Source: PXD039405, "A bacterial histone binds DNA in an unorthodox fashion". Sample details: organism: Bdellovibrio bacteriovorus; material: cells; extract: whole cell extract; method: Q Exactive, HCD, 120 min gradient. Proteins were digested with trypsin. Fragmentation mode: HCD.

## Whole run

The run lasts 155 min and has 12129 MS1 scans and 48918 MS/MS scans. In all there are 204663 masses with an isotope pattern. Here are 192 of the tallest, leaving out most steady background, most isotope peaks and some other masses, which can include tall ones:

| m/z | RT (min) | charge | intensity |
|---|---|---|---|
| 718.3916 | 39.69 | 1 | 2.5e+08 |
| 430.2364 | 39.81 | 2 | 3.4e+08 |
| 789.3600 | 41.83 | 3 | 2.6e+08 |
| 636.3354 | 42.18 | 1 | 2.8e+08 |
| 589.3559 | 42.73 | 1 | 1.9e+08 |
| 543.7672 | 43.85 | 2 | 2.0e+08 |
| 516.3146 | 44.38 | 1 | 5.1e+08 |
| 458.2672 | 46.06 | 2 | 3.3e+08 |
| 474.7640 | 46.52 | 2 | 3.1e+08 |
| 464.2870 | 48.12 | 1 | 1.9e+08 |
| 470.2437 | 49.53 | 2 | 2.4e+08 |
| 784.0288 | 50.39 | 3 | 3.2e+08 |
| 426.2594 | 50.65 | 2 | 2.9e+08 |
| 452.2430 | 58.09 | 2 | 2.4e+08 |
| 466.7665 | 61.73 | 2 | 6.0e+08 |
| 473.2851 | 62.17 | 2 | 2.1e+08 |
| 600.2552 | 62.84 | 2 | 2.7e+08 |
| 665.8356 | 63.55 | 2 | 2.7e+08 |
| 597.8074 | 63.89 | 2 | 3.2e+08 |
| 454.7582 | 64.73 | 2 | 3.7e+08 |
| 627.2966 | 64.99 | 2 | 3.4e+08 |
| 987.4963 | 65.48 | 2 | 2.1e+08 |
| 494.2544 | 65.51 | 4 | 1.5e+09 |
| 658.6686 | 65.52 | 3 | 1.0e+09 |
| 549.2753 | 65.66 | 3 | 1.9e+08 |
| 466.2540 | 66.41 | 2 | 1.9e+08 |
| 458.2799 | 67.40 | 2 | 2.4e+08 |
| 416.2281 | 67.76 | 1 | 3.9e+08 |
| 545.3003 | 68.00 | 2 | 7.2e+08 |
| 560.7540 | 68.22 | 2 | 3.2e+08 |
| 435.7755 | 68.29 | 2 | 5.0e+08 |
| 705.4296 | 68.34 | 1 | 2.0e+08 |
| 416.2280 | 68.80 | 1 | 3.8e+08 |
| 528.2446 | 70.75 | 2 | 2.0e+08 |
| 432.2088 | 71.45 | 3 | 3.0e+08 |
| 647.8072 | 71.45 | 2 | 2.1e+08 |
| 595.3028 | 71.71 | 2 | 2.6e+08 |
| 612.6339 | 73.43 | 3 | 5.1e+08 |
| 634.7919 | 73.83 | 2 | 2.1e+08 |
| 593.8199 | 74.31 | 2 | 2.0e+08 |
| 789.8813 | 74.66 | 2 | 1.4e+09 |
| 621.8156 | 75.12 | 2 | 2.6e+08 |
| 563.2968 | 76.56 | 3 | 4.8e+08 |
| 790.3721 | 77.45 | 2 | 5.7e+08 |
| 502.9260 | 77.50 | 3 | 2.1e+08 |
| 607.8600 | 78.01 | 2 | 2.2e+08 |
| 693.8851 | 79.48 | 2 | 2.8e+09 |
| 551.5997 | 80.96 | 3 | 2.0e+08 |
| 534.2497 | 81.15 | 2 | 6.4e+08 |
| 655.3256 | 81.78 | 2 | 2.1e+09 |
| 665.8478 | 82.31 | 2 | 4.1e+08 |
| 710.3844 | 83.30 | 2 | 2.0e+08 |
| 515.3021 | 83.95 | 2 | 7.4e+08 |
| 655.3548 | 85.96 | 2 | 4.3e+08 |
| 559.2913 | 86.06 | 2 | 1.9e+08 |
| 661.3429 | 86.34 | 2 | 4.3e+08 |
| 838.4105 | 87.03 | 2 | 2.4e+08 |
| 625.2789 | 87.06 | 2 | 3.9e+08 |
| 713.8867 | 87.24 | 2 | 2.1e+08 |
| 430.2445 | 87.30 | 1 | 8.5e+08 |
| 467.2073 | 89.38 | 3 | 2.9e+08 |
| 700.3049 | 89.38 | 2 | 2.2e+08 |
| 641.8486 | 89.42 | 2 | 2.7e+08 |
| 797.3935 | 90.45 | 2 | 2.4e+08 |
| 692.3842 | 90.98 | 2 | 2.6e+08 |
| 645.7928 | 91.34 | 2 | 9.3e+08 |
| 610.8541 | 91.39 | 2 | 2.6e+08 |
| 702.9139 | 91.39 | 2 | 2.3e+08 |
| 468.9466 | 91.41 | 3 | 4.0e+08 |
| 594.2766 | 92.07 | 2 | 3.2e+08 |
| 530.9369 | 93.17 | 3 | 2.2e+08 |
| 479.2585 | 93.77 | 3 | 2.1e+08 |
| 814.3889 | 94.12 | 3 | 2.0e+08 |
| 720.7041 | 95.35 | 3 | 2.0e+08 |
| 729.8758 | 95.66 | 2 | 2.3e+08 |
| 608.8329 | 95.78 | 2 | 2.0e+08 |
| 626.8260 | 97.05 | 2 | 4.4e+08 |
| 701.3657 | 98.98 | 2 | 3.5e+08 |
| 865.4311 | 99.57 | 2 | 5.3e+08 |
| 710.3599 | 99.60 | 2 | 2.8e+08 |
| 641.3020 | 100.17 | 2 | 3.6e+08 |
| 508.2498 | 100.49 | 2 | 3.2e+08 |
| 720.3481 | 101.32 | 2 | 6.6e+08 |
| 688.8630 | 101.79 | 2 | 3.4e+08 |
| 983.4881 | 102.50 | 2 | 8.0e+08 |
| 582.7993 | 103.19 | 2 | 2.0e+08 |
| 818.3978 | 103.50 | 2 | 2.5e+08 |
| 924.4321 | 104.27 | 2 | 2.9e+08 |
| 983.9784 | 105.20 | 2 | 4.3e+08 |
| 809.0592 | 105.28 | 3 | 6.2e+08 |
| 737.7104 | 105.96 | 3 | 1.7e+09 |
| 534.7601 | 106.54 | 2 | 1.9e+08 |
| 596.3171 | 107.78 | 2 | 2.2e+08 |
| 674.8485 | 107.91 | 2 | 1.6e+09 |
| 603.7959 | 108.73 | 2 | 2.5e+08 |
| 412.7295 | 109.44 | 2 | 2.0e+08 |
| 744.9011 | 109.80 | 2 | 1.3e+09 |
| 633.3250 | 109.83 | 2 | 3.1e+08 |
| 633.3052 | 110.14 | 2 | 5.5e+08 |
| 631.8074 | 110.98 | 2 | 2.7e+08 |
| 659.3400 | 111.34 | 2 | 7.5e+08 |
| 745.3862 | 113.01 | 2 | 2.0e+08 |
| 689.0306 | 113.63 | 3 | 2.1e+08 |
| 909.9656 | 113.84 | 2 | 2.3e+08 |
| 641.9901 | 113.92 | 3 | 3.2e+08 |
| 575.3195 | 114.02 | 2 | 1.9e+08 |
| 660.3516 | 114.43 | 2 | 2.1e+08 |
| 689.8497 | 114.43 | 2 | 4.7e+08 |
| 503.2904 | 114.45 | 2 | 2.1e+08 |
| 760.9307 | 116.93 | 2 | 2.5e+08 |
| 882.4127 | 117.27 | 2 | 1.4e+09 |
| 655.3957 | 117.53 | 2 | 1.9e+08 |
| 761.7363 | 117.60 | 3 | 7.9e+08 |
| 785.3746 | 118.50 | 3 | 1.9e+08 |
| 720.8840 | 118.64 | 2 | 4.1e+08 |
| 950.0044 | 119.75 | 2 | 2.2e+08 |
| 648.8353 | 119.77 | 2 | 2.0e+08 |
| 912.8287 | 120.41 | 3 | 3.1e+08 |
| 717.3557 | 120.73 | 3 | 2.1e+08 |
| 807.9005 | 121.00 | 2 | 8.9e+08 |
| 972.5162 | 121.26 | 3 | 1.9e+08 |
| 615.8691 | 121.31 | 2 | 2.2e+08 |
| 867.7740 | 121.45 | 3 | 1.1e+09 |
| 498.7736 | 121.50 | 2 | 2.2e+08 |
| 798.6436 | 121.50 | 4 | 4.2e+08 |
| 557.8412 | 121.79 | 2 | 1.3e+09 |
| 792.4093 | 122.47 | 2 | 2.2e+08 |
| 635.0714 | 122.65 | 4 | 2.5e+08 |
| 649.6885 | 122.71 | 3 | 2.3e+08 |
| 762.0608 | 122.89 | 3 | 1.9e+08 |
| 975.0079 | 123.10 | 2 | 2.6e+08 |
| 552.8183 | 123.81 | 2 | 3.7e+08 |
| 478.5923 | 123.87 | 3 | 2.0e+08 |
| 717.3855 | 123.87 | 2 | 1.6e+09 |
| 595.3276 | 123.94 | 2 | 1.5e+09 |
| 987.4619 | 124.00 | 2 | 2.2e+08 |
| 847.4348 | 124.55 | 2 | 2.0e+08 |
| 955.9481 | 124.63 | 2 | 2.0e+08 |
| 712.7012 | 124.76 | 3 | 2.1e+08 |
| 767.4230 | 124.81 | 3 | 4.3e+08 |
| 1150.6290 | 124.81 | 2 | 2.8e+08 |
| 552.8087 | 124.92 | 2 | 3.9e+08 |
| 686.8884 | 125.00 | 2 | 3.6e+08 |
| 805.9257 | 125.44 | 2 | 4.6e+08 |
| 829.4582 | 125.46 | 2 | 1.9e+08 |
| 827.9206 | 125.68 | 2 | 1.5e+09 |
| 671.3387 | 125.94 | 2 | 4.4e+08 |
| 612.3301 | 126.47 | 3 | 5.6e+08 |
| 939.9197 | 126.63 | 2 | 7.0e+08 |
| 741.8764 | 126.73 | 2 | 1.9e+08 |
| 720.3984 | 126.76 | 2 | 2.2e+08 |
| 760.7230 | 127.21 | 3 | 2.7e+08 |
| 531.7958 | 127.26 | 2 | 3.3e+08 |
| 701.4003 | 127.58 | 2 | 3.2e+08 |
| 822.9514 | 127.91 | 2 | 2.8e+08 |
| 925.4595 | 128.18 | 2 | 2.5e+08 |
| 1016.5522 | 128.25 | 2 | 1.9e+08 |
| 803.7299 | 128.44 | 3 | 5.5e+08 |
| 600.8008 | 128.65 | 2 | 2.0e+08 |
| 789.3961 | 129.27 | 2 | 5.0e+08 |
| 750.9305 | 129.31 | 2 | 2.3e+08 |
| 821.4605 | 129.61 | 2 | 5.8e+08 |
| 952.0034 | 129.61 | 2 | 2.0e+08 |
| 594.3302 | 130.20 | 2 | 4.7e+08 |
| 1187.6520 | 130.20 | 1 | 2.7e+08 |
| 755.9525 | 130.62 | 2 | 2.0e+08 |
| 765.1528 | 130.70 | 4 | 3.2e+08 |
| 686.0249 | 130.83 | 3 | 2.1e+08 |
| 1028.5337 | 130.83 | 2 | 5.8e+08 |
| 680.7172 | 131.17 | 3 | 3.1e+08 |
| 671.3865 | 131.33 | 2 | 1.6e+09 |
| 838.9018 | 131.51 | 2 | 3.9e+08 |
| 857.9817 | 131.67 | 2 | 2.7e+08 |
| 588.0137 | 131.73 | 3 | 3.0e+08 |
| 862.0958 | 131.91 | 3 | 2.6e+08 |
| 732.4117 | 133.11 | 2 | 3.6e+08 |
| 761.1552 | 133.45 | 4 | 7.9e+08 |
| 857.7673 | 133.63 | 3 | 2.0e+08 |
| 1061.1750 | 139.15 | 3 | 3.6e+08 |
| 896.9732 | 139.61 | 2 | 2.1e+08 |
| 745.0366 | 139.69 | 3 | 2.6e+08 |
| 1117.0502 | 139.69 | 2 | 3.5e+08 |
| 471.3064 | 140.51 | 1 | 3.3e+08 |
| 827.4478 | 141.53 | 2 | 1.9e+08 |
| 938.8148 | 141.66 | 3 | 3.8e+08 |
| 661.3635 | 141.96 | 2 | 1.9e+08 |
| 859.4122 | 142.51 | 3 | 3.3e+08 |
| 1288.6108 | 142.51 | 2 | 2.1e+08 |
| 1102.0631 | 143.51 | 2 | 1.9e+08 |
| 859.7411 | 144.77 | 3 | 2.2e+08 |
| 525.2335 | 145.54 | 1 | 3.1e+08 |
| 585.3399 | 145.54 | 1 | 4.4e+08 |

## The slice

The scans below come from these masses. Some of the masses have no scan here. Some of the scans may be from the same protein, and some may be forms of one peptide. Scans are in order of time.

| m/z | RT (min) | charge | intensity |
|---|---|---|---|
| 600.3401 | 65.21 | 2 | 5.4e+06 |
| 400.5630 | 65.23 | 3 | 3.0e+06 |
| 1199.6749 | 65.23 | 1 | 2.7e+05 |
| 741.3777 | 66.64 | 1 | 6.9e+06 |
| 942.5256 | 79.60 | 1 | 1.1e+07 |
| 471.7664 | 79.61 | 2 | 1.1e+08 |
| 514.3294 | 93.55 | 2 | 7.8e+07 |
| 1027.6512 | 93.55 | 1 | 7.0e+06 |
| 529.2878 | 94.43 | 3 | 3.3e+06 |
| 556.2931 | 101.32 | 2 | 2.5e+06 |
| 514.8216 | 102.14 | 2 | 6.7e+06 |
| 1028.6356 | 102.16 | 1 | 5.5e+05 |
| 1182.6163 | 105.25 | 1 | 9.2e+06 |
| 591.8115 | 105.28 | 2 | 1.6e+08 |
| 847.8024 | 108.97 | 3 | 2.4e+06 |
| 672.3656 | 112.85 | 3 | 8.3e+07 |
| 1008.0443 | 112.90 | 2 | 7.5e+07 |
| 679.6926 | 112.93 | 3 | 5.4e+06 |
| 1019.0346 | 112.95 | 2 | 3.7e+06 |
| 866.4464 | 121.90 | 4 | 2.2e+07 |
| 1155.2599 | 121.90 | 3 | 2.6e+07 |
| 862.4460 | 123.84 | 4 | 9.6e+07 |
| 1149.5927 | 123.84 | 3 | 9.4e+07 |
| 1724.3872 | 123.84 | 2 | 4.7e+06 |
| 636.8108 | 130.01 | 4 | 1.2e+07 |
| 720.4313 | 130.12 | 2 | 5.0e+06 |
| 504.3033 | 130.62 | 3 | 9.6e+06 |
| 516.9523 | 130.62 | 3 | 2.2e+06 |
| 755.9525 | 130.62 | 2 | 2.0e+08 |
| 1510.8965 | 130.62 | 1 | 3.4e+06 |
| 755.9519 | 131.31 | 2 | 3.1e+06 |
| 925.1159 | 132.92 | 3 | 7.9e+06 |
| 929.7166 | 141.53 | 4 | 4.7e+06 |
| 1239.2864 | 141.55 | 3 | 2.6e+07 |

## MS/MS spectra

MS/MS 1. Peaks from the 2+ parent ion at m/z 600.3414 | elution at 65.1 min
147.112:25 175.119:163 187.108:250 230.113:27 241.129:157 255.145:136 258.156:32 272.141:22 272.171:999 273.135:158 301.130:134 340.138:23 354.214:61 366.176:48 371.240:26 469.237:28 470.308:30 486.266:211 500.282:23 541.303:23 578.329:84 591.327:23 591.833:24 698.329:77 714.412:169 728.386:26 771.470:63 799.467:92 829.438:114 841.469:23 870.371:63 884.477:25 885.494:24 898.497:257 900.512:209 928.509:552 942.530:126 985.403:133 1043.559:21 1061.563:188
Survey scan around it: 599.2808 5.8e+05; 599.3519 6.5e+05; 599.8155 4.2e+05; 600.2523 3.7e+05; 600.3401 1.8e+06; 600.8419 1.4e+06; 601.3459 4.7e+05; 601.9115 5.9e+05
Top candidate: TRIDLTVEPR
Reliability: 99%
Alternative assignments: none found
Fragment assignments: 175.119 [y1]; 241.129 [b2-NH3]; 255.145 [y2-NH3]; 258.156 [b2]; 272.171 [y2]; 354.214 [b3-NH3]; 371.240 [b3]; 469.237 [b4-NH3]; 486.266 [b4]; 500.282 [y4]; 541.303 [y9-NH3 2+]; 591.833 [p-NH3 2+]; 714.412 [y6]; 771.470 [a7]; 799.467 [b7]; 829.438 [y7]; 900.512 [a8]; 928.509 [b8]; 942.530 [y8]

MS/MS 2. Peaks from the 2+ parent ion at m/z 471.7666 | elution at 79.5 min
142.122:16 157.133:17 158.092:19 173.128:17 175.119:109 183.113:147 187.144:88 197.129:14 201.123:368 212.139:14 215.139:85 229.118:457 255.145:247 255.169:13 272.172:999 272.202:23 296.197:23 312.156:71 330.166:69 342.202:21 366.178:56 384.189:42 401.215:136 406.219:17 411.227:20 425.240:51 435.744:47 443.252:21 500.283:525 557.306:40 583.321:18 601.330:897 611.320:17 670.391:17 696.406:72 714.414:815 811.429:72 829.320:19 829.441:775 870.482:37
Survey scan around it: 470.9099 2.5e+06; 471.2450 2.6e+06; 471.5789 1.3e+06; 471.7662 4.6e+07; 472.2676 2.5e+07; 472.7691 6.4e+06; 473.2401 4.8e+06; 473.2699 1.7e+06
Compared with scan 1, the neutral mass is about 257.15 Da lighter. Recurring here: scan 1's y1, y2, y4, y6 and y7. Moved by the same mass: that scan's b4 to 229.118 (b2 here).
Top candidate: IDLTVEPR
Reliability: 99%
Alternative assignments: none found
Fragment assignments: 158.092 [y1-NH3]; 175.119 [y1]; 187.144 [internal LT-CO]; 197.129 [internal LT-H2O]; 201.123 [a2]; 215.139 [internal LT]; 229.118 [b2]; 255.145 [y2-NH3]; 272.172 [y2]; 312.156 [internal DLT-H2O]; 330.166 [internal DLT]; 342.202 [b3]; 384.189 [y3-NH3]; 401.215 [y3]; 406.219 [y7-H2O 2+]; 425.240 [b4-H2O]; 443.252 [b4]; 500.283 [y4]; 583.321 [y5-H2O]; 601.330 [y5]; 696.406 [y6-H2O]; 714.414 [y6]; 811.429 [y7-H2O]; 829.441 [y7]

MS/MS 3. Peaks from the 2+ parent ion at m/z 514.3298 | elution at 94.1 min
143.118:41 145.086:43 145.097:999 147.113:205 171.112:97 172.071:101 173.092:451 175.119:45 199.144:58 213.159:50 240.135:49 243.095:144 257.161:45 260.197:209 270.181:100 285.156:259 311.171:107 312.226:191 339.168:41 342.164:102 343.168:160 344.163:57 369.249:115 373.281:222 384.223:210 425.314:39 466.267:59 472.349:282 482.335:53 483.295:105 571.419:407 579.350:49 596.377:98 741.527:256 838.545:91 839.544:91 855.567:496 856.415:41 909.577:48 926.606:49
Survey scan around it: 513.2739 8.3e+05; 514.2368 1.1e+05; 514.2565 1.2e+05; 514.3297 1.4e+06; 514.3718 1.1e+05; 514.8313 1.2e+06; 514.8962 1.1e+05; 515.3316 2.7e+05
Top candidate: TANGIVVLIK
Reliability: 99%
Alternative assignments: none found
Fragment assignments: 143.118 [internal GI-CO]; 145.097 [a2]; 147.113 [y1]; 171.112 [internal GI]; 172.071 [internal NG]; 173.092 [b2]; 199.144 [internal VV]; 213.159 [internal IV]; 260.197 [y2]; 270.181 [internal GIV]; 285.156 [internal NGI]; 312.226 [internal IVV]; 369.249 [internal GIVV]; 373.281 [y3]; 384.223 [internal NGIV]; 425.314 [internal IVVL]; 472.349 [y4]; 571.419 [y5]; 741.527 [y7]; 838.545 [y8-NH3]; 839.544 [y8-NH3 isotope]; 855.567 [y8]; 909.577 [y9-NH3]; 926.606 [y9]

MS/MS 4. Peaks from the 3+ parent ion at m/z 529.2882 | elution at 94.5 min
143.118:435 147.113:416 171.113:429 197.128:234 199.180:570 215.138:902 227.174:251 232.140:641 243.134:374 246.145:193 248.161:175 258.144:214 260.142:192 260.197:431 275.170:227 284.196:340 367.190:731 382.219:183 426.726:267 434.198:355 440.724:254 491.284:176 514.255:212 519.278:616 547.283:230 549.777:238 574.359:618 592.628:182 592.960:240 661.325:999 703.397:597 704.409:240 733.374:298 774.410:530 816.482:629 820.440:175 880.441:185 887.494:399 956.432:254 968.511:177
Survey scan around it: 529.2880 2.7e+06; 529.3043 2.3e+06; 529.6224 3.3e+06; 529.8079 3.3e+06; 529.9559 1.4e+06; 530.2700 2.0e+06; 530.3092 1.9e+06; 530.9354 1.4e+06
Top candidate: RPQHVDFFALDLK
Reliability: 99%
Alternative assignments: none found
Fragment assignments: 147.113 [y1]; 260.142 [b4 2+]; 260.197 [y2]; 367.190 [b6 2+]; 382.219 [b3]; 440.724 [b7 2+]; 491.284 [a4]; 514.255 [b8 2+]; 519.278 [b4]; 549.777 [b9 2+]; 733.374 [b6]; 880.441 [b7]; 968.511 [y8]

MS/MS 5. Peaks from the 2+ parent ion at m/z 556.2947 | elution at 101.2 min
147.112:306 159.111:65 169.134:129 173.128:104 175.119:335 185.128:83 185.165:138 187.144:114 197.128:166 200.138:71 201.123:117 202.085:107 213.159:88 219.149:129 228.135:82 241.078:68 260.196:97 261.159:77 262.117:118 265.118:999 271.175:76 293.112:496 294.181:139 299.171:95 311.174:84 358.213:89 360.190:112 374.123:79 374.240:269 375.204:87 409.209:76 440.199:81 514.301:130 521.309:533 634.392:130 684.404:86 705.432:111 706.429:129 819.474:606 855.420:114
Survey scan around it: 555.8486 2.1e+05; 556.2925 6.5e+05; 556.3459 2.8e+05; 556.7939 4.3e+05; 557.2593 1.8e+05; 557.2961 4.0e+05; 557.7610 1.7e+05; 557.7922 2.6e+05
Top candidate: YENALFNLK
Reliability: 99%
Alternative assignments: none found
Fragment assignments: 147.112 [y1]; 185.128 [internal AL]; 200.138 [internal NL-CO]; 228.135 [internal NL]; 260.196 [y2]; 261.159 [y4 2+]; 262.117 [internal FN]; 265.118 [a2]; 293.112 [b2]; 299.171 [internal NAL]; 374.240 [y3]; 375.204 [internal LFN]; 521.309 [y4]; 634.392 [y5]; 705.432 [y6]; 819.474 [y7]

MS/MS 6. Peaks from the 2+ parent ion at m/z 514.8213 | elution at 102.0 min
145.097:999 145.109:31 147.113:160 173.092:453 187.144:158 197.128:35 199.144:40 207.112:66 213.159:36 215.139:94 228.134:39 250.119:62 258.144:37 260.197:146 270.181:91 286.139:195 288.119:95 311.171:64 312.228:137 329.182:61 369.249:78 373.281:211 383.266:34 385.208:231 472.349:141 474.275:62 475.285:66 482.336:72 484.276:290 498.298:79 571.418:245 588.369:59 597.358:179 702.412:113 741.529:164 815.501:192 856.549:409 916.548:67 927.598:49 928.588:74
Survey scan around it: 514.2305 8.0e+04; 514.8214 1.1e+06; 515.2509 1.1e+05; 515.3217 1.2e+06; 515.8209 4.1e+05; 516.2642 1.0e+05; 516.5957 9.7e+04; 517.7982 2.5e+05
Relative to scan 3, this peptide measures about 0.98 Da heavier. The peaks in common include scan 3's b2, y1, y2, y3, y4, y5 and y7. Shifted by that mass: scan 3's y8 to 856.549.
Top candidate: TAN[Deamidated]GIVVLIK
Reliability: 99%
Alternative assignments: none found
Fragment assignments: 145.097 [a2]; 147.113 [y1]; 173.092 [b2]; 199.144 [internal VV]; 213.159 [internal IV]; 260.197 [y2]; 270.181 [internal GIV]; 286.139 [internal N[Deamidated]GI]; 288.119 [b3]; 312.228 [internal IVV]; 369.249 [internal GIVV]; 373.281 [y3]; 385.208 [internal N[Deamidated]GIV]; 472.349 [y4]; 571.418 [y5]; 741.529 [y7]; 856.549 [y8]

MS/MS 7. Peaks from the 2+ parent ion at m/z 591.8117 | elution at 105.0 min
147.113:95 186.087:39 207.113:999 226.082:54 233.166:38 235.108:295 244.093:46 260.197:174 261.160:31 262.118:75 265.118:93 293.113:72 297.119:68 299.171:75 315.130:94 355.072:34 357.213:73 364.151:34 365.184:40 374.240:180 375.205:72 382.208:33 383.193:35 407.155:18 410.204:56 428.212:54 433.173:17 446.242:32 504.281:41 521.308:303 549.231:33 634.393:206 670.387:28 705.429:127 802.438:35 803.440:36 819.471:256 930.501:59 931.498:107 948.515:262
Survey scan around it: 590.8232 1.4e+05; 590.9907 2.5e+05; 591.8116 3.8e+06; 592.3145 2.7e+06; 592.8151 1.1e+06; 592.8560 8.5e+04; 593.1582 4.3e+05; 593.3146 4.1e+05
Compared with scan 5, this peptide measures about 71.03 Da heavier. Recurring here: that scan's y1, y2, y3, y4, y5, y6 and y7. Moved by the same mass: scan 5's b2 to 364.151 (b3 here).
Top candidate: AYENALFNLK
Reliability: 99%
Alternative assignments: none found
Fragment assignments: 147.113 [y1]; 186.087 [internal NA]; 207.113 [a2]; 226.082 [internal EN-H2O]; 233.166 [internal LF-CO]; 235.108 [b2]; 244.093 [internal EN]; 260.197 [y2]; 261.160 [internal LF]; 262.118 [internal FN]; 265.118 [internal YE-CO]; 293.113 [internal YE]; 297.119 [internal ENA-H2O]; 299.171 [internal NAL]; 315.130 [internal ENA]; 357.213 [y3-NH3]; 364.151 [b3]; 374.240 [y3]; 375.205 [internal LFN]; 407.155 [internal YEN]; 428.212 [internal ENAL]; 446.242 [internal NALF]; 504.281 [y4-NH3]; 521.308 [y4]; 549.231 [b5]; 634.393 [y5]; 705.429 [y6]; 819.471 [y7]; 930.501 [y8-H2O]; 948.515 [y8]

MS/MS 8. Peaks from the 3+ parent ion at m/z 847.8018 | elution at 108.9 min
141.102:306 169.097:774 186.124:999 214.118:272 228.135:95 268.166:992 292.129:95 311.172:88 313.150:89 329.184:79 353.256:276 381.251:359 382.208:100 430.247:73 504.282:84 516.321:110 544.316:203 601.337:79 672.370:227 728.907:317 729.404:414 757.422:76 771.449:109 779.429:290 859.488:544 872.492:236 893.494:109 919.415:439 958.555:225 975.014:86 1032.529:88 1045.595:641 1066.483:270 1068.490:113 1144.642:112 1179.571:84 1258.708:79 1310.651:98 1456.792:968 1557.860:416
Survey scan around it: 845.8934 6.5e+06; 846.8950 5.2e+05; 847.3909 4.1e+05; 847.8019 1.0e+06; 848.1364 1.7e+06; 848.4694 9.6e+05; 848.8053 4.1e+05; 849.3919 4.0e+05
Top candidate: NVPAVIYGAVTPTNVSVGEK[Carbamidomethyl]EIVK
Reliability: 30%
Alternative assignments: NVPAVIYGAVTPTNVSVGEKEIVK[Carbamidomethyl], 5%
Localization is not certain.
Fragment assignments, assuming the first: 141.102 [internal PA-CO]; 169.097 [internal PA]; 186.124 [a2]; 214.118 [b2]; 228.135 [internal GAV]; 268.166 [internal VPA]; 292.129 [internal YGA]; 311.172 [b3]; 313.150 [internal PTN]; 329.184 [internal GAVT]; 381.251 [internal PAVI]; 382.208 [b4]; 430.247 [y7 2+]; 544.316 [internal PAVIY]; 601.337 [internal PAVIYG]; 728.907 [y13 2+]; 729.404 [y13 2+ isotope]; 757.422 [b7]; 779.429 [y14 2+]; 859.488 [y7]; 958.555 [y8]; 1045.595 [y9]; 1144.642 [y10]; 1258.708 [y11]; 1456.792 [y13]; 1557.860 [y14]

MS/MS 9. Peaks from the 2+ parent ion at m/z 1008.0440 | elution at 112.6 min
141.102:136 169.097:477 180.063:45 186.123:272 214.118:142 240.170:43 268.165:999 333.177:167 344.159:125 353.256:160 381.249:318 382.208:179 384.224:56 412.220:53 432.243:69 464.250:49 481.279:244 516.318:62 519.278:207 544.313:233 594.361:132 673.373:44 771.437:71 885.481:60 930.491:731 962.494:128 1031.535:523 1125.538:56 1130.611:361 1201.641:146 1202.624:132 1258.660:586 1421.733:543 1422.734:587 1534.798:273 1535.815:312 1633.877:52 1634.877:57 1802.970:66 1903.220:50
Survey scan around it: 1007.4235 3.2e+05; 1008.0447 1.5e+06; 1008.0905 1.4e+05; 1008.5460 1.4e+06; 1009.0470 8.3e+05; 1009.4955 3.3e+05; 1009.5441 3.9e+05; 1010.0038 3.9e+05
Top candidate: NVPAVIYGAVTPTNVSVGEK
Reliability: 99%
Alternative assignments: none found
Fragment assignments: 141.102 [internal PA-CO]; 169.097 [internal PA]; 186.123 [a2]; 214.118 [b2]; 268.165 [internal VPA]; 333.177 [y3]; 381.249 [internal PAVI]; 382.208 [b4]; 412.220 [internal PTNV]; 432.243 [y4]; 464.250 [b5-NH3]; 481.279 [b5]; 519.278 [y5]; 544.313 [internal PAVIY]; 594.361 [b6]; 885.481 [b9]; 930.491 [y9]; 1031.535 [y10]; 1130.611 [y11]; 1201.641 [y12]; 1258.660 [y13]; 1421.733 [y14]; 1422.734 [y14 isotope]; 1534.798 [y15]; 1633.877 [y16]; 1634.877 [y16 isotope]

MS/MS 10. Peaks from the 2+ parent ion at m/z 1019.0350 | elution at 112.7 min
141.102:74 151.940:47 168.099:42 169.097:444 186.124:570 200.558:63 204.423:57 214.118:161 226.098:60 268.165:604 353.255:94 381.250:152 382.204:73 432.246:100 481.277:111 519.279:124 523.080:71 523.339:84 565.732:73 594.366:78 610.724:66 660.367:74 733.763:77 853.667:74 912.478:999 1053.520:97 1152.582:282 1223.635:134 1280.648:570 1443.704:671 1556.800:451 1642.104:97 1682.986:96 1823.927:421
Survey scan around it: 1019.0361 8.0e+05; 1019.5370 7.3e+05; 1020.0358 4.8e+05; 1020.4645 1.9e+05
Top candidate: no peptide assigned

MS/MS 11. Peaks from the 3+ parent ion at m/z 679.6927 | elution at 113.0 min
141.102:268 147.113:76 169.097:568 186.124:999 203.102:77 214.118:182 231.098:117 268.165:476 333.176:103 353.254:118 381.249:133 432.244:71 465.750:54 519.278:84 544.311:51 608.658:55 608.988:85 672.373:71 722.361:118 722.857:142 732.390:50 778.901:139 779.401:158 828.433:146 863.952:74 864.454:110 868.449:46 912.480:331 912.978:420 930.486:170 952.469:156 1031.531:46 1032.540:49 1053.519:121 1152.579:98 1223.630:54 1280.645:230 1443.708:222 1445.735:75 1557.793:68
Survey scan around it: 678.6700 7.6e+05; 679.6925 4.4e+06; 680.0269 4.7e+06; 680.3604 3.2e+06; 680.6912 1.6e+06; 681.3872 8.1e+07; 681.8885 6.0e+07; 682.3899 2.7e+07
Top candidate: no confident match

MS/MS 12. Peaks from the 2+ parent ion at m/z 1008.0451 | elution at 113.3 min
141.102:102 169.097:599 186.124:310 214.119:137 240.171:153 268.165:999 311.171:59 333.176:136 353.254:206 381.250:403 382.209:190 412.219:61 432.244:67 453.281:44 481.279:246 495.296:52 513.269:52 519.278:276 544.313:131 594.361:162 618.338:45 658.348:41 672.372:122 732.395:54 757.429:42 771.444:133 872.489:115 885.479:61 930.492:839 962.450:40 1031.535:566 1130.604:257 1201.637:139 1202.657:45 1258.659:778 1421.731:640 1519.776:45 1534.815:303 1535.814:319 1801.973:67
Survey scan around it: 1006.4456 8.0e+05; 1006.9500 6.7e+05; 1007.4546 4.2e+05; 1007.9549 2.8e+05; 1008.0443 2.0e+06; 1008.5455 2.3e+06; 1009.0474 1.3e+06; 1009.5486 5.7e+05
The same precursor as scan 9. Recurring here: scan 9's y5, y9, y10, y11, y12, y13, y14 and y15.
Top candidate: NVPAVIYGAVTPTNVSVGEK
Reliability: 99%
Alternative assignments: none found
Fragment assignments: 141.102 [internal PA-CO]; 169.097 [internal PA]; 186.124 [a2]; 214.119 [b2]; 268.165 [internal VPA]; 311.171 [b3]; 333.176 [y3]; 381.250 [internal PAVI]; 382.209 [b4]; 412.219 [internal PTNV]; 432.244 [y4]; 453.281 [a5]; 481.279 [b5]; 519.278 [y5]; 544.313 [internal PAVIY]; 594.361 [b6]; 618.338 [y6]; 732.395 [y7]; 757.429 [b7]; 885.479 [b9]; 930.492 [y9]; 1031.535 [y10]; 1130.604 [y11]; 1201.637 [y12]; 1258.659 [y13]; 1421.731 [y14]; 1534.815 [y15]; 1535.814 [y15 isotope]; 1801.973 [y18]

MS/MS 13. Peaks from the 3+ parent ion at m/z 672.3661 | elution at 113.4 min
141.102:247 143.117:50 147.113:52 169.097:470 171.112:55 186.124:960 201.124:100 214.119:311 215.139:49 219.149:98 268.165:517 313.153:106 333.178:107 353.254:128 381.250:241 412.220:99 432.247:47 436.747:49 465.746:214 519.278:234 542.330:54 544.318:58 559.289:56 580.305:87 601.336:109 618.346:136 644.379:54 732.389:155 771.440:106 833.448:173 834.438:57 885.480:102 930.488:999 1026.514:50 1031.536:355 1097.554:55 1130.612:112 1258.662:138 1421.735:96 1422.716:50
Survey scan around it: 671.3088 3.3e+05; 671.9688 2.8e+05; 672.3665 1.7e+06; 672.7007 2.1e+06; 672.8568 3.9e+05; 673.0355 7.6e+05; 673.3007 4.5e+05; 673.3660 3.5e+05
Same neutral mass as scan 12, in a different charge state and at about the same time. Recurring here: that scan's y5, y6, y7, y9, y10, y11, y13 and y14.
Top candidate: NVPAVIYGAVTPTNVSVGEK
Reliability: 99%
Alternative assignments: none found
Fragment assignments: 141.102 [internal PA-CO]; 143.117 [internal AV-CO]; 147.113 [y1]; 169.097 [internal PA]; 171.112 [internal AV]; 186.124 [a2]; 201.124 [internal VT]; 214.119 [b2]; 268.165 [internal VPA]; 313.153 [internal PTN]; 333.178 [y3]; 381.250 [internal PAVI]; 412.220 [internal PTNV]; 432.247 [y4]; 465.746 [y9 2+]; 519.278 [y5]; 601.336 [internal PAVIYG]; 618.346 [y6]; 732.389 [y7]; 833.448 [y8]; 885.480 [b9]; 930.488 [y9]; 1031.536 [y10]; 1130.612 [y11]; 1258.662 [y13]; 1421.735 [y14]

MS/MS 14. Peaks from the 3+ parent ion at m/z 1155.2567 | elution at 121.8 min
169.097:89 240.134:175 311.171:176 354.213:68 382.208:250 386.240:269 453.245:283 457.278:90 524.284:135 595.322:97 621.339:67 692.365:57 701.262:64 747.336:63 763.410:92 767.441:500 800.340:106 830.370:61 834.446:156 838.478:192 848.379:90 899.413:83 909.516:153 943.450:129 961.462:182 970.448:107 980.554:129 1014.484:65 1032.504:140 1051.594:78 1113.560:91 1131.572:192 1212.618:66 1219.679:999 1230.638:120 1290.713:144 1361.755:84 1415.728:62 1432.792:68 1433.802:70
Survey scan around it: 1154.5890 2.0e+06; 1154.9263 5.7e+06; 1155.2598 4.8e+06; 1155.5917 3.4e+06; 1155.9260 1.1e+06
Top candidate: M[Oxidation]ITGAEQTIAVVNAQEEEVAAAPAAAAAPAAAAPAAK with an M+2 precursor
Reliability: 85%
Alternative assignments: M[Oxidation]ITGAEQTIAVVNAQ[Deamidated]EEEVAAAPAAAAAPAAAAPAAK with an M+1 precursor, 10%; M[Oxidation]ITGAEQTIAVVN[Deamidated]AQEEEVAAAPAAAAAPAAAAPAAK with an M+1 precursor, 5%
The 1 Da shift has two readings: isotope or deamidation.
Fragment assignments, assuming the first: 169.097 [internal AP]; 240.134 [internal AAP]; 311.171 [internal AAAP]; 382.208 [internal PAAAA]; 386.240 [y4]; 453.245 [internal PAAAAA]; 457.278 [y5]; 747.336 [b7]; 767.441 [y9]; 830.370 [b8-H2O]; 838.478 [y10]; 848.379 [b8]; 909.516 [y11]; 943.450 [b9-H2O]; 961.462 [b9]; 980.554 [y12]; 1014.484 [b10-H2O]; 1032.504 [b10]; 1051.594 [y13]; 1113.560 [b11-H2O]; 1131.572 [b11]; 1219.679 [y15]; 1230.638 [b12]; 1290.713 [y16]; 1361.755 [y17]; 1415.728 [b14]; 1432.792 [y18]; 1433.802 [y18 isotope]

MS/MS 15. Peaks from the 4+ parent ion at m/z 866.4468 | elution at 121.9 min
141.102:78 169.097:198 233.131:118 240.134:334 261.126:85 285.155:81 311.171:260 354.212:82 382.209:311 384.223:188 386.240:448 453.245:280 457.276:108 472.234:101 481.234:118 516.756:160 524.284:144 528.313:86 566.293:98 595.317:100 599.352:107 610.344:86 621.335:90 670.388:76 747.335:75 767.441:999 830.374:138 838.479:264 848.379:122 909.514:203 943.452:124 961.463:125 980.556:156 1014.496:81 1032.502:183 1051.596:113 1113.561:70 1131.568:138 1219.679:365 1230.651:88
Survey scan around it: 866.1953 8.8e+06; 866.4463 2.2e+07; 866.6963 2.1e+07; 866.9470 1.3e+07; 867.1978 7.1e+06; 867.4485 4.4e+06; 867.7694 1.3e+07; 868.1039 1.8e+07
Top candidate: M[Oxidation]ITGAEQTIAVVNAQEEEVAAAPAAAAAPAAAAPAAK with an M+1 precursor
Reliability: 98%
Alternative assignments: none found
Fragment assignments: 141.102 [internal AP-CO]; 169.097 [internal AP]; 233.131 [a2]; 240.134 [internal AAP]; 261.126 [b2]; 285.155 [internal VNA]; 311.171 [internal AAAP]; 382.209 [internal PAAAA]; 384.223 [y9 2+]; 386.240 [y4]; 453.245 [internal PAAAAA]; 457.276 [y5]; 528.313 [y6]; 599.352 [y7]; 610.344 [y15 2+]; 670.388 [y8]; 747.335 [b7]; 767.441 [y9]; 830.374 [b8-H2O]; 838.479 [y10]; 848.379 [b8]; 909.514 [y11]; 943.452 [b9-H2O]; 961.463 [b9]; 980.556 [y12]; 1014.496 [b10-H2O]; 1032.502 [b10]; 1051.596 [y13]; 1113.561 [b11-H2O]; 1131.568 [b11]; 1219.679 [y15]; 1230.651 [b12]

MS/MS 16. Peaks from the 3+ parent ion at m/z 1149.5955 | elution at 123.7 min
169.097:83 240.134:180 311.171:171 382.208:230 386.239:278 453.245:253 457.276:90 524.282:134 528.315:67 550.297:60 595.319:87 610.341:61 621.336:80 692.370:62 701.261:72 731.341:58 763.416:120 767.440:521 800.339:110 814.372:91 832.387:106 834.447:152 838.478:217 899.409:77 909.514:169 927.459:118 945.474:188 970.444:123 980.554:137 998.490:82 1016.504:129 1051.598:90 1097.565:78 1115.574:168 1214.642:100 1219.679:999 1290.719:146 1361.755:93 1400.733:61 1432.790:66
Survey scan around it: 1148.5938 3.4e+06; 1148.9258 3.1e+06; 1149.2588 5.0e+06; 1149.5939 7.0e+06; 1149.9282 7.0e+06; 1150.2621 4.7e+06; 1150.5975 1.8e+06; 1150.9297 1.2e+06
Top candidate: MITGAEQTIAVVNAQEEEVAAAPAAAAAPAAAAPAAK with an M+1 precursor
Reliability: 98%
Alternative assignments: none found
Fragment assignments: 169.097 [internal AP]; 240.134 [internal AAP]; 311.171 [internal AAAP]; 382.208 [internal PAAAA]; 386.239 [y4]; 453.245 [internal PAAAAA]; 457.276 [y5]; 528.315 [y6]; 610.341 [y15 2+]; 731.341 [b7]; 767.440 [y9]; 814.372 [b8-H2O]; 832.387 [b8]; 838.478 [y10]; 909.514 [y11]; 927.459 [b9-H2O]; 945.474 [b9]; 980.554 [y12]; 998.490 [b10-H2O]; 1016.504 [b10]; 1051.598 [y13]; 1097.565 [b11-H2O]; 1115.574 [b11]; 1214.642 [b12]; 1219.679 [y15]; 1290.719 [y16]; 1361.755 [y17]; 1432.790 [y18]

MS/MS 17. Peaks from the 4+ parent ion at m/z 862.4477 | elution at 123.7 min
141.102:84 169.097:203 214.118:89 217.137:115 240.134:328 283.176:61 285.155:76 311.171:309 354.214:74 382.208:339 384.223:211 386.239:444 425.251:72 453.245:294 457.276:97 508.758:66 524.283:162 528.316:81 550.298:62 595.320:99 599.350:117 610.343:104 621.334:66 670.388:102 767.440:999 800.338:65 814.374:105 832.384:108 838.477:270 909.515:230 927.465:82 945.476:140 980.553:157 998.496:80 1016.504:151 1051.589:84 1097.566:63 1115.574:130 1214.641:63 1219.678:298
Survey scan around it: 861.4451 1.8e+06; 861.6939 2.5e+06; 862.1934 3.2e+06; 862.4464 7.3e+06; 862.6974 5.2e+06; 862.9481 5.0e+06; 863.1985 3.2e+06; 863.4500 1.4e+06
Top candidate: MITGAEQTIAVVNAQEEEVAAAPAAAAAPAAAAPAAK with an M+1 precursor
Reliability: 90%
Alternative assignments: none found
Fragment assignments: 141.102 [internal AP-CO]; 169.097 [internal AP]; 214.118 [internal VN]; 217.137 [a2]; 240.134 [internal AAP]; 285.155 [internal VNA]; 311.171 [internal AAAP]; 382.208 [internal PAAAA]; 384.223 [y9 2+]; 386.239 [y4]; 453.245 [internal PAAAAA]; 457.276 [y5]; 528.316 [y6]; 599.350 [y7]; 610.343 [y15 2+]; 670.388 [y8]; 767.440 [y9]; 814.374 [b8-H2O]; 832.384 [b8]; 838.477 [y10]; 909.515 [y11]; 927.465 [b9-H2O]; 945.476 [b9]; 980.553 [y12]; 998.496 [b10-H2O]; 1016.504 [b10]; 1051.589 [y13]; 1097.566 [b11-H2O]; 1115.574 [b11]; 1214.641 [b12]; 1219.678 [y15]

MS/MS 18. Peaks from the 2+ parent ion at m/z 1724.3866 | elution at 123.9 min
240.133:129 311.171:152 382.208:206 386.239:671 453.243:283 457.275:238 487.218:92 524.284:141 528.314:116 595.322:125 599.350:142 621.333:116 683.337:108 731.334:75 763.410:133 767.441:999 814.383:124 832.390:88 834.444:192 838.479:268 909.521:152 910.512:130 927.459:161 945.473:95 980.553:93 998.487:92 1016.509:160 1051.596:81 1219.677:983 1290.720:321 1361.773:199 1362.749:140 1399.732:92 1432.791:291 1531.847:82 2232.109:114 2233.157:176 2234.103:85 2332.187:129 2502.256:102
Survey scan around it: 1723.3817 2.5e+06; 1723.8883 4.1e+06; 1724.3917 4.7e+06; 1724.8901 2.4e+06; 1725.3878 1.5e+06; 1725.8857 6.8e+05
Top candidate: MITGAEQTIAVVNAQEEEVAAAPAAAAAPAAAAPAAK with an M+2 precursor
Reliability: 85%
Alternative assignments: MITGAEQTIAVVNAQ[Deamidated]EEEVAAAPAAAAAPAAAAPAAK with an M+1 precursor, 10%; MITGAEQTIAVVN[Deamidated]AQEEEVAAAPAAAAAPAAAAPAAK with an M+1 precursor, 5%
The 1 Da shift has two readings: isotope or deamidation.
Fragment assignments, assuming the first: 240.133 [internal AAP]; 311.171 [internal AAAP]; 382.208 [internal PAAAA]; 386.239 [y4]; 453.243 [internal PAAAAA]; 457.275 [y5]; 528.314 [y6]; 599.350 [y7]; 731.334 [b7]; 767.441 [y9]; 814.383 [b8-H2O]; 832.390 [b8]; 838.479 [y10]; 909.521 [y11]; 927.459 [b9-H2O]; 945.473 [b9]; 980.553 [y12]; 998.487 [b10-H2O]; 1016.509 [b10]; 1051.596 [y13]; 1219.677 [y15]; 1290.720 [y16]; 1361.773 [y17]; 1399.732 [b14]; 1432.791 [y18]; 1531.847 [y19]; 2232.109 [y25]

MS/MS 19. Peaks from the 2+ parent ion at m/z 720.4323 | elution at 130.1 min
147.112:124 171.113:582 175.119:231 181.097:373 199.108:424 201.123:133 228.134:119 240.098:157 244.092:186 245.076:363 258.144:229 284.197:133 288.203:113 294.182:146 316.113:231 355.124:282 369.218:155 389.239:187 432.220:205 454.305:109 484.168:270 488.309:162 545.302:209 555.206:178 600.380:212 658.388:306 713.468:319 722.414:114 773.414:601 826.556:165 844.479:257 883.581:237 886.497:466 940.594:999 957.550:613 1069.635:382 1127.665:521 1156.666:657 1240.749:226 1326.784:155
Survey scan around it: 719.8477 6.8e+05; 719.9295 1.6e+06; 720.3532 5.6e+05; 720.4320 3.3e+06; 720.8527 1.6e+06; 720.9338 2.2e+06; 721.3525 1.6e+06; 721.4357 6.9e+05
Top candidate: IGLSEGGLLNVVLR
Reliability: 99%
Alternative assignments: none found
Fragment assignments: 171.113 [b2]; 175.119 [y1]; 228.134 [internal GGL]; 244.092 [internal EGG]; 258.144 [internal GLS]; 284.197 [b3]; 288.203 [y2]; 600.380 [y5]; 713.468 [y6]; 826.556 [y7]; 883.581 [y8]; 940.594 [y9]; 1069.635 [y10]; 1156.666 [y11]; 1326.784 [y13]

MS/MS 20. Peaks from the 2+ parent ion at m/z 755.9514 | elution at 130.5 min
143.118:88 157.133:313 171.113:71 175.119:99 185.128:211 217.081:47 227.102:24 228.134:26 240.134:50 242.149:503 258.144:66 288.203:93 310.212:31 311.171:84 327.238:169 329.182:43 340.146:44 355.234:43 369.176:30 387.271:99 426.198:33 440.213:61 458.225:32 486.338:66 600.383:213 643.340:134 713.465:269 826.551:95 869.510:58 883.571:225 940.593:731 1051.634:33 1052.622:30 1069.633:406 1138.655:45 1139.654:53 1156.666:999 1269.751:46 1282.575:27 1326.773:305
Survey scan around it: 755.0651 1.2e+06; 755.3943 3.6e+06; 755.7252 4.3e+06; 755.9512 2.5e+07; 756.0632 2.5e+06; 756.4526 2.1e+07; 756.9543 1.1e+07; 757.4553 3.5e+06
Compared with scan 19, the neutral mass is about 71.04 Da heavier. Recurring here: that scan's y5, y6, y7, y8, y9, y10, y11 and y13. Moved by the same mass: that scan's b2 to 242.149 (b3 here), b3 to 355.234 (b4 here).
Top candidate: AIGLSEGGLLNVVLR
Reliability: 99%
Alternative assignments: none found
Fragment assignments: 143.118 [internal IG-CO]; 157.133 [a2]; 171.113 [internal IG]; 175.119 [y1]; 185.128 [b2]; 217.081 [internal SE]; 228.134 [internal LN]; 240.134 [internal GLS-H2O]; 242.149 [b3]; 258.144 [internal GLS]; 288.203 [y2]; 327.238 [a4]; 355.234 [b4]; 387.271 [y3]; 486.338 [y4]; 600.383 [y5]; 713.465 [y6]; 826.551 [y7]; 883.571 [y8]; 940.593 [y9]; 1051.634 [y10-H2O]; 1069.633 [y10]; 1138.655 [y11-H2O]; 1139.654 [y11-H2O isotope]; 1156.666 [y11]; 1269.751 [y12]; 1326.773 [y13]

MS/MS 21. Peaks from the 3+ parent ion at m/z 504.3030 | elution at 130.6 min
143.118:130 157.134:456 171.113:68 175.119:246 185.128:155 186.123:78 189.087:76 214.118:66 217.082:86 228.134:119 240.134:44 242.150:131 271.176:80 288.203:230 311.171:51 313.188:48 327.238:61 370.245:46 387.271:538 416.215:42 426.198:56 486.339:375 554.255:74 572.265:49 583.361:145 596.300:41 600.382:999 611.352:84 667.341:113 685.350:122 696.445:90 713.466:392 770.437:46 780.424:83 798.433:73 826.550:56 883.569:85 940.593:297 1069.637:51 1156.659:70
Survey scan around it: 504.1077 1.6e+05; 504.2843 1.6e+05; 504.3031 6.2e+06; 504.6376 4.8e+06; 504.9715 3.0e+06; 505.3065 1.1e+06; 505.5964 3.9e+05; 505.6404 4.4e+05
Same neutral mass as scan 20, in a different charge state and at about the same time. The peaks in common include scan 20's y4, y5, y6, y7, y8, y9, y10 and y11.
Top candidate: AIGLSEGGLLNVVLR
Reliability: 99%
Alternative assignments: none found
Fragment assignments: 143.118 [internal IG-CO]; 157.134 [a2]; 171.113 [internal IG]; 175.119 [y1]; 185.128 [b2]; 186.123 [internal NV-CO]; 189.087 [internal SE-CO]; 214.118 [internal NV]; 217.082 [internal SE]; 228.134 [internal LN]; 242.150 [b3]; 271.176 [y2-NH3]; 288.203 [y2]; 313.188 [internal NVV]; 370.245 [y3-NH3]; 387.271 [y3]; 486.339 [y4]; 583.361 [y5-NH3]; 600.382 [y5]; 667.341 [b8-H2O]; 685.350 [b8]; 696.445 [y6-NH3]; 713.466 [y6]; 770.437 [a9]; 780.424 [b9-H2O]; 798.433 [b9]; 826.550 [y7]; 883.569 [y8]; 940.593 [y9]; 1069.637 [y10]; 1156.659 [y11]

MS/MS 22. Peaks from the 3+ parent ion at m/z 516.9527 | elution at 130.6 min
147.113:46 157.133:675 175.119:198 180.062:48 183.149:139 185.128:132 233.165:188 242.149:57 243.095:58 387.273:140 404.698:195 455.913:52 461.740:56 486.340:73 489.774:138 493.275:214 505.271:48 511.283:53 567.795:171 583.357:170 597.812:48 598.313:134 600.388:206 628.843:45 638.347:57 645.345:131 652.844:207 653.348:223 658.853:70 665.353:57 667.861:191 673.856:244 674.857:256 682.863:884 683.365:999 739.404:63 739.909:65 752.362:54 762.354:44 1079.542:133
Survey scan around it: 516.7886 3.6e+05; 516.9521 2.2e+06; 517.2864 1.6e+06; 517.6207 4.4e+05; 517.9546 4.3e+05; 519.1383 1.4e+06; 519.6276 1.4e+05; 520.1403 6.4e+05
Against scan 20, the neutral mass is about 37.95 Da heavier. Recurring here: scan 20's b2, b3, y1, y3, y4 and y5.
Top candidate: AIGLSEGGLLNVVLR plus a calcium ion in place of two protons (+37.947 Da), site not determined
Reliability: 90%
Alternative assignments: none found
Fragment assignments: 157.133 [a2]; 175.119 [y1]; 185.128 [b2]; 242.149 [b3]; 387.273 [y3]; 486.340 [y4]; 493.275 [y14 3+]; 583.357 [y5-NH3]; 597.812 [y11 2+]; 600.388 [y5]; 645.345 [y12-H2O 2+]; 673.856 [y13-H2O 2+]; 682.863 [y13 2+]; 683.365 [y13 2+ isotope]; 739.404 [y14 2+]; 739.909 [y14 2+ isotope]

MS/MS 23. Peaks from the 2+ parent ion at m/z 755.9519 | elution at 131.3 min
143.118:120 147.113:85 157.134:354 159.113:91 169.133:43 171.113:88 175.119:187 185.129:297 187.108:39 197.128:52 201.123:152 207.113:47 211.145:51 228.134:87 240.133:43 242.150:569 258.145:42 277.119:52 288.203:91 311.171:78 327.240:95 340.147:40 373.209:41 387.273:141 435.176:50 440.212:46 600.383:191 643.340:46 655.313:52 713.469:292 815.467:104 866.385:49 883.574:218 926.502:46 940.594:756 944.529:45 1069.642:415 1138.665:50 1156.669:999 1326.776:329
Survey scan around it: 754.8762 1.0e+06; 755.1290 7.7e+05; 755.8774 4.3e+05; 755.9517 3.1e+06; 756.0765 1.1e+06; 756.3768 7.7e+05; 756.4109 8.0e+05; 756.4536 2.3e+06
The same precursor as scan 20. Shared peaks include scan 20's y3, y5, y6, y8, y9, y10, y11 and y13.
Top candidate: AIGLSEGGLLNVVLR
Reliability: 99%
Alternative assignments: none found
Fragment assignments: 143.118 [internal IG-CO]; 157.134 [a2]; 171.113 [internal IG]; 175.119 [y1]; 185.129 [b2]; 201.123 [internal LS]; 228.134 [internal LN]; 240.133 [internal GLS-H2O]; 242.150 [b3]; 258.145 [internal GLS]; 288.203 [y2]; 387.273 [y3]; 600.383 [y5]; 713.469 [y6]; 883.574 [y8]; 940.594 [y9]; 1069.642 [y10]; 1138.665 [y11-H2O]; 1156.669 [y11]; 1326.776 [y13]

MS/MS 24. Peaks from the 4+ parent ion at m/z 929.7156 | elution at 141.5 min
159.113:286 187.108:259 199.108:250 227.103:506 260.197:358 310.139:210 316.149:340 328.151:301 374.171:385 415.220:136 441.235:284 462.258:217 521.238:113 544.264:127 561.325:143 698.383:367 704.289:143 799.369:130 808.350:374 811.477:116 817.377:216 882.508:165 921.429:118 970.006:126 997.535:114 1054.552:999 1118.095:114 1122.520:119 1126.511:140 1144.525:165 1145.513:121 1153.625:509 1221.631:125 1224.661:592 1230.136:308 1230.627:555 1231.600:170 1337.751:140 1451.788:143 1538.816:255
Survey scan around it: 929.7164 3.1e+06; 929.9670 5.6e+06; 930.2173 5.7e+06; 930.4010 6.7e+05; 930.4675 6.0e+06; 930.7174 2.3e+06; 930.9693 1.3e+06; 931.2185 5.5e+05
Top candidate: SVEVEC[Carbamidomethyl]LPTEIPEFFTADISNLAVGDALHVSDIK
Reliability: 99%
Alternative assignments: none found
Fragment assignments: 159.113 [a2]; 187.108 [b2]; 199.108 [internal PT]; 227.103 [internal PE]; 260.197 [y2]; 310.139 [internal PTE-H2O]; 316.149 [b3]; 328.151 [internal PTE]; 374.171 [internal PEF]; 415.220 [b4]; 441.235 [internal LPTE]; 462.258 [y4]; 521.238 [internal PEFF]; 544.264 [b5]; 561.325 [y5]; 698.383 [y6]; 704.289 [b6]; 799.369 [b7-H2O]; 811.477 [y7]; 817.377 [b7]; 882.508 [y8]; 970.006 [y19 2+]; 997.535 [y9]; 1054.552 [y10]; 1126.511 [b10-H2O]; 1144.525 [b10]; 1153.625 [y11]; 1221.631 [y23-NH3 2+]; 1224.661 [y12]; 1230.136 [y23 2+]; 1230.627 [y23 2+ isotope]; 1337.751 [y13]; 1451.788 [y14]; 1538.816 [y15]

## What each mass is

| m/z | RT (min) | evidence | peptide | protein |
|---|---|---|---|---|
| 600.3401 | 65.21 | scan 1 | TRIDLTVEPR | rplY |
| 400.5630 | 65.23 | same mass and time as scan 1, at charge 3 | TRIDLTVEPR | rplY |
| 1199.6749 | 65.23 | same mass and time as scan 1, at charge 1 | TRIDLTVEPR | rplY |
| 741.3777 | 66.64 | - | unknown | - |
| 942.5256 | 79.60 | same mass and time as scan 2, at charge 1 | IDLTVEPR | rplY |
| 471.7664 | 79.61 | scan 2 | IDLTVEPR | rplY |
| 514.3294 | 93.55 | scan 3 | TANGIVVLIK | rplY |
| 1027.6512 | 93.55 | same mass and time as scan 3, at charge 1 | TANGIVVLIK | rplY |
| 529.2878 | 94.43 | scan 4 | RPQHVDFFALDLK | rplY |
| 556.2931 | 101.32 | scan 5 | YENALFNLK | rplY |
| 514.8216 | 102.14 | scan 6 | TAN[Deamidated]GIVVLIK | rplY |
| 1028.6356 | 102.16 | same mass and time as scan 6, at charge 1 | TAN[Deamidated]GIVVLIK | rplY |
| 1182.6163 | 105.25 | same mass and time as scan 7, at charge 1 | AYENALFNLK | rplY |
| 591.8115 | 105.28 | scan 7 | AYENALFNLK | rplY |
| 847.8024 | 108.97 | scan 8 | NVPAVIYGAVTPTNVSVGEK[Carbamidomethyl]EIVK (only a guess) | rplY, if the peptide is right |
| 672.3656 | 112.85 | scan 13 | NVPAVIYGAVTPTNVSVGEK | rplY |
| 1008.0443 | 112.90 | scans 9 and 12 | NVPAVIYGAVTPTNVSVGEK | rplY |
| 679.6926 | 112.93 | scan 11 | unknown | - |
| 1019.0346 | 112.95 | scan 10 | unknown | - |
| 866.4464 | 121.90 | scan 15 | M[Oxidation]ITGAEQTIAVVNAQEEEVAAAPAAAAAPAAAAPAAK with an M+1 precursor | rplY |
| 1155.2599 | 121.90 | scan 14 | M[Oxidation]ITGAEQTIAVVNAQEEEVAAAPAAAAAPAAAAPAAK with an M+2 precursor | rplY |
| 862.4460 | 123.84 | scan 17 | MITGAEQTIAVVNAQEEEVAAAPAAAAAPAAAAPAAK with an M+1 precursor | rplY |
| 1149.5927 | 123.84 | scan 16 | MITGAEQTIAVVNAQEEEVAAAPAAAAAPAAAAPAAK with an M+1 precursor | rplY |
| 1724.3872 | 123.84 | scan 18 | MITGAEQTIAVVNAQEEEVAAAPAAAAAPAAAAPAAK with an M+2 precursor | rplY |
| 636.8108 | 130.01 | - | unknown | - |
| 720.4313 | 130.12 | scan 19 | IGLSEGGLLNVVLR | rplY |
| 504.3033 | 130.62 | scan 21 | AIGLSEGGLLNVVLR | rplY |
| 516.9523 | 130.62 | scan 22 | AIGLSEGGLLNVVLR and a calcium ion in place of two protons (+37.947 Da), position not fixed by the fragments | rplY |
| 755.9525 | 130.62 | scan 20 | AIGLSEGGLLNVVLR | rplY |
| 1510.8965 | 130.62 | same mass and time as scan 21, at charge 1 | AIGLSEGGLLNVVLR | rplY |
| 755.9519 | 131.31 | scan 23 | AIGLSEGGLLNVVLR | rplY |
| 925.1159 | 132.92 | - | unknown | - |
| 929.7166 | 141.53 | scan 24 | SVEVEC[Carbamidomethyl]LPTEIPEFFTADISNLAVGDALHVSDIK | rplY |
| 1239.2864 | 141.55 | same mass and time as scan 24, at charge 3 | SVEVEC[Carbamidomethyl]LPTEIPEFFTADISNLAVGDALHVSDIK | rplY |

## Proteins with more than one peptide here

- Scans 1, 2, 3, 4, 5, 6, 7, 9, 12, 13, 14, 15, 16, 17, 18, 19, 20, 21, 22, 23 and 24: 11 peptides of Large ribosomal subunit protein bL25 (rplY, Q6MJR4). These scans cover residues 3-12, 27-46, 55-64, 69-78, 88-100, 115-163 and 170-206 of its 212 residues. Scan 8 may belong here too.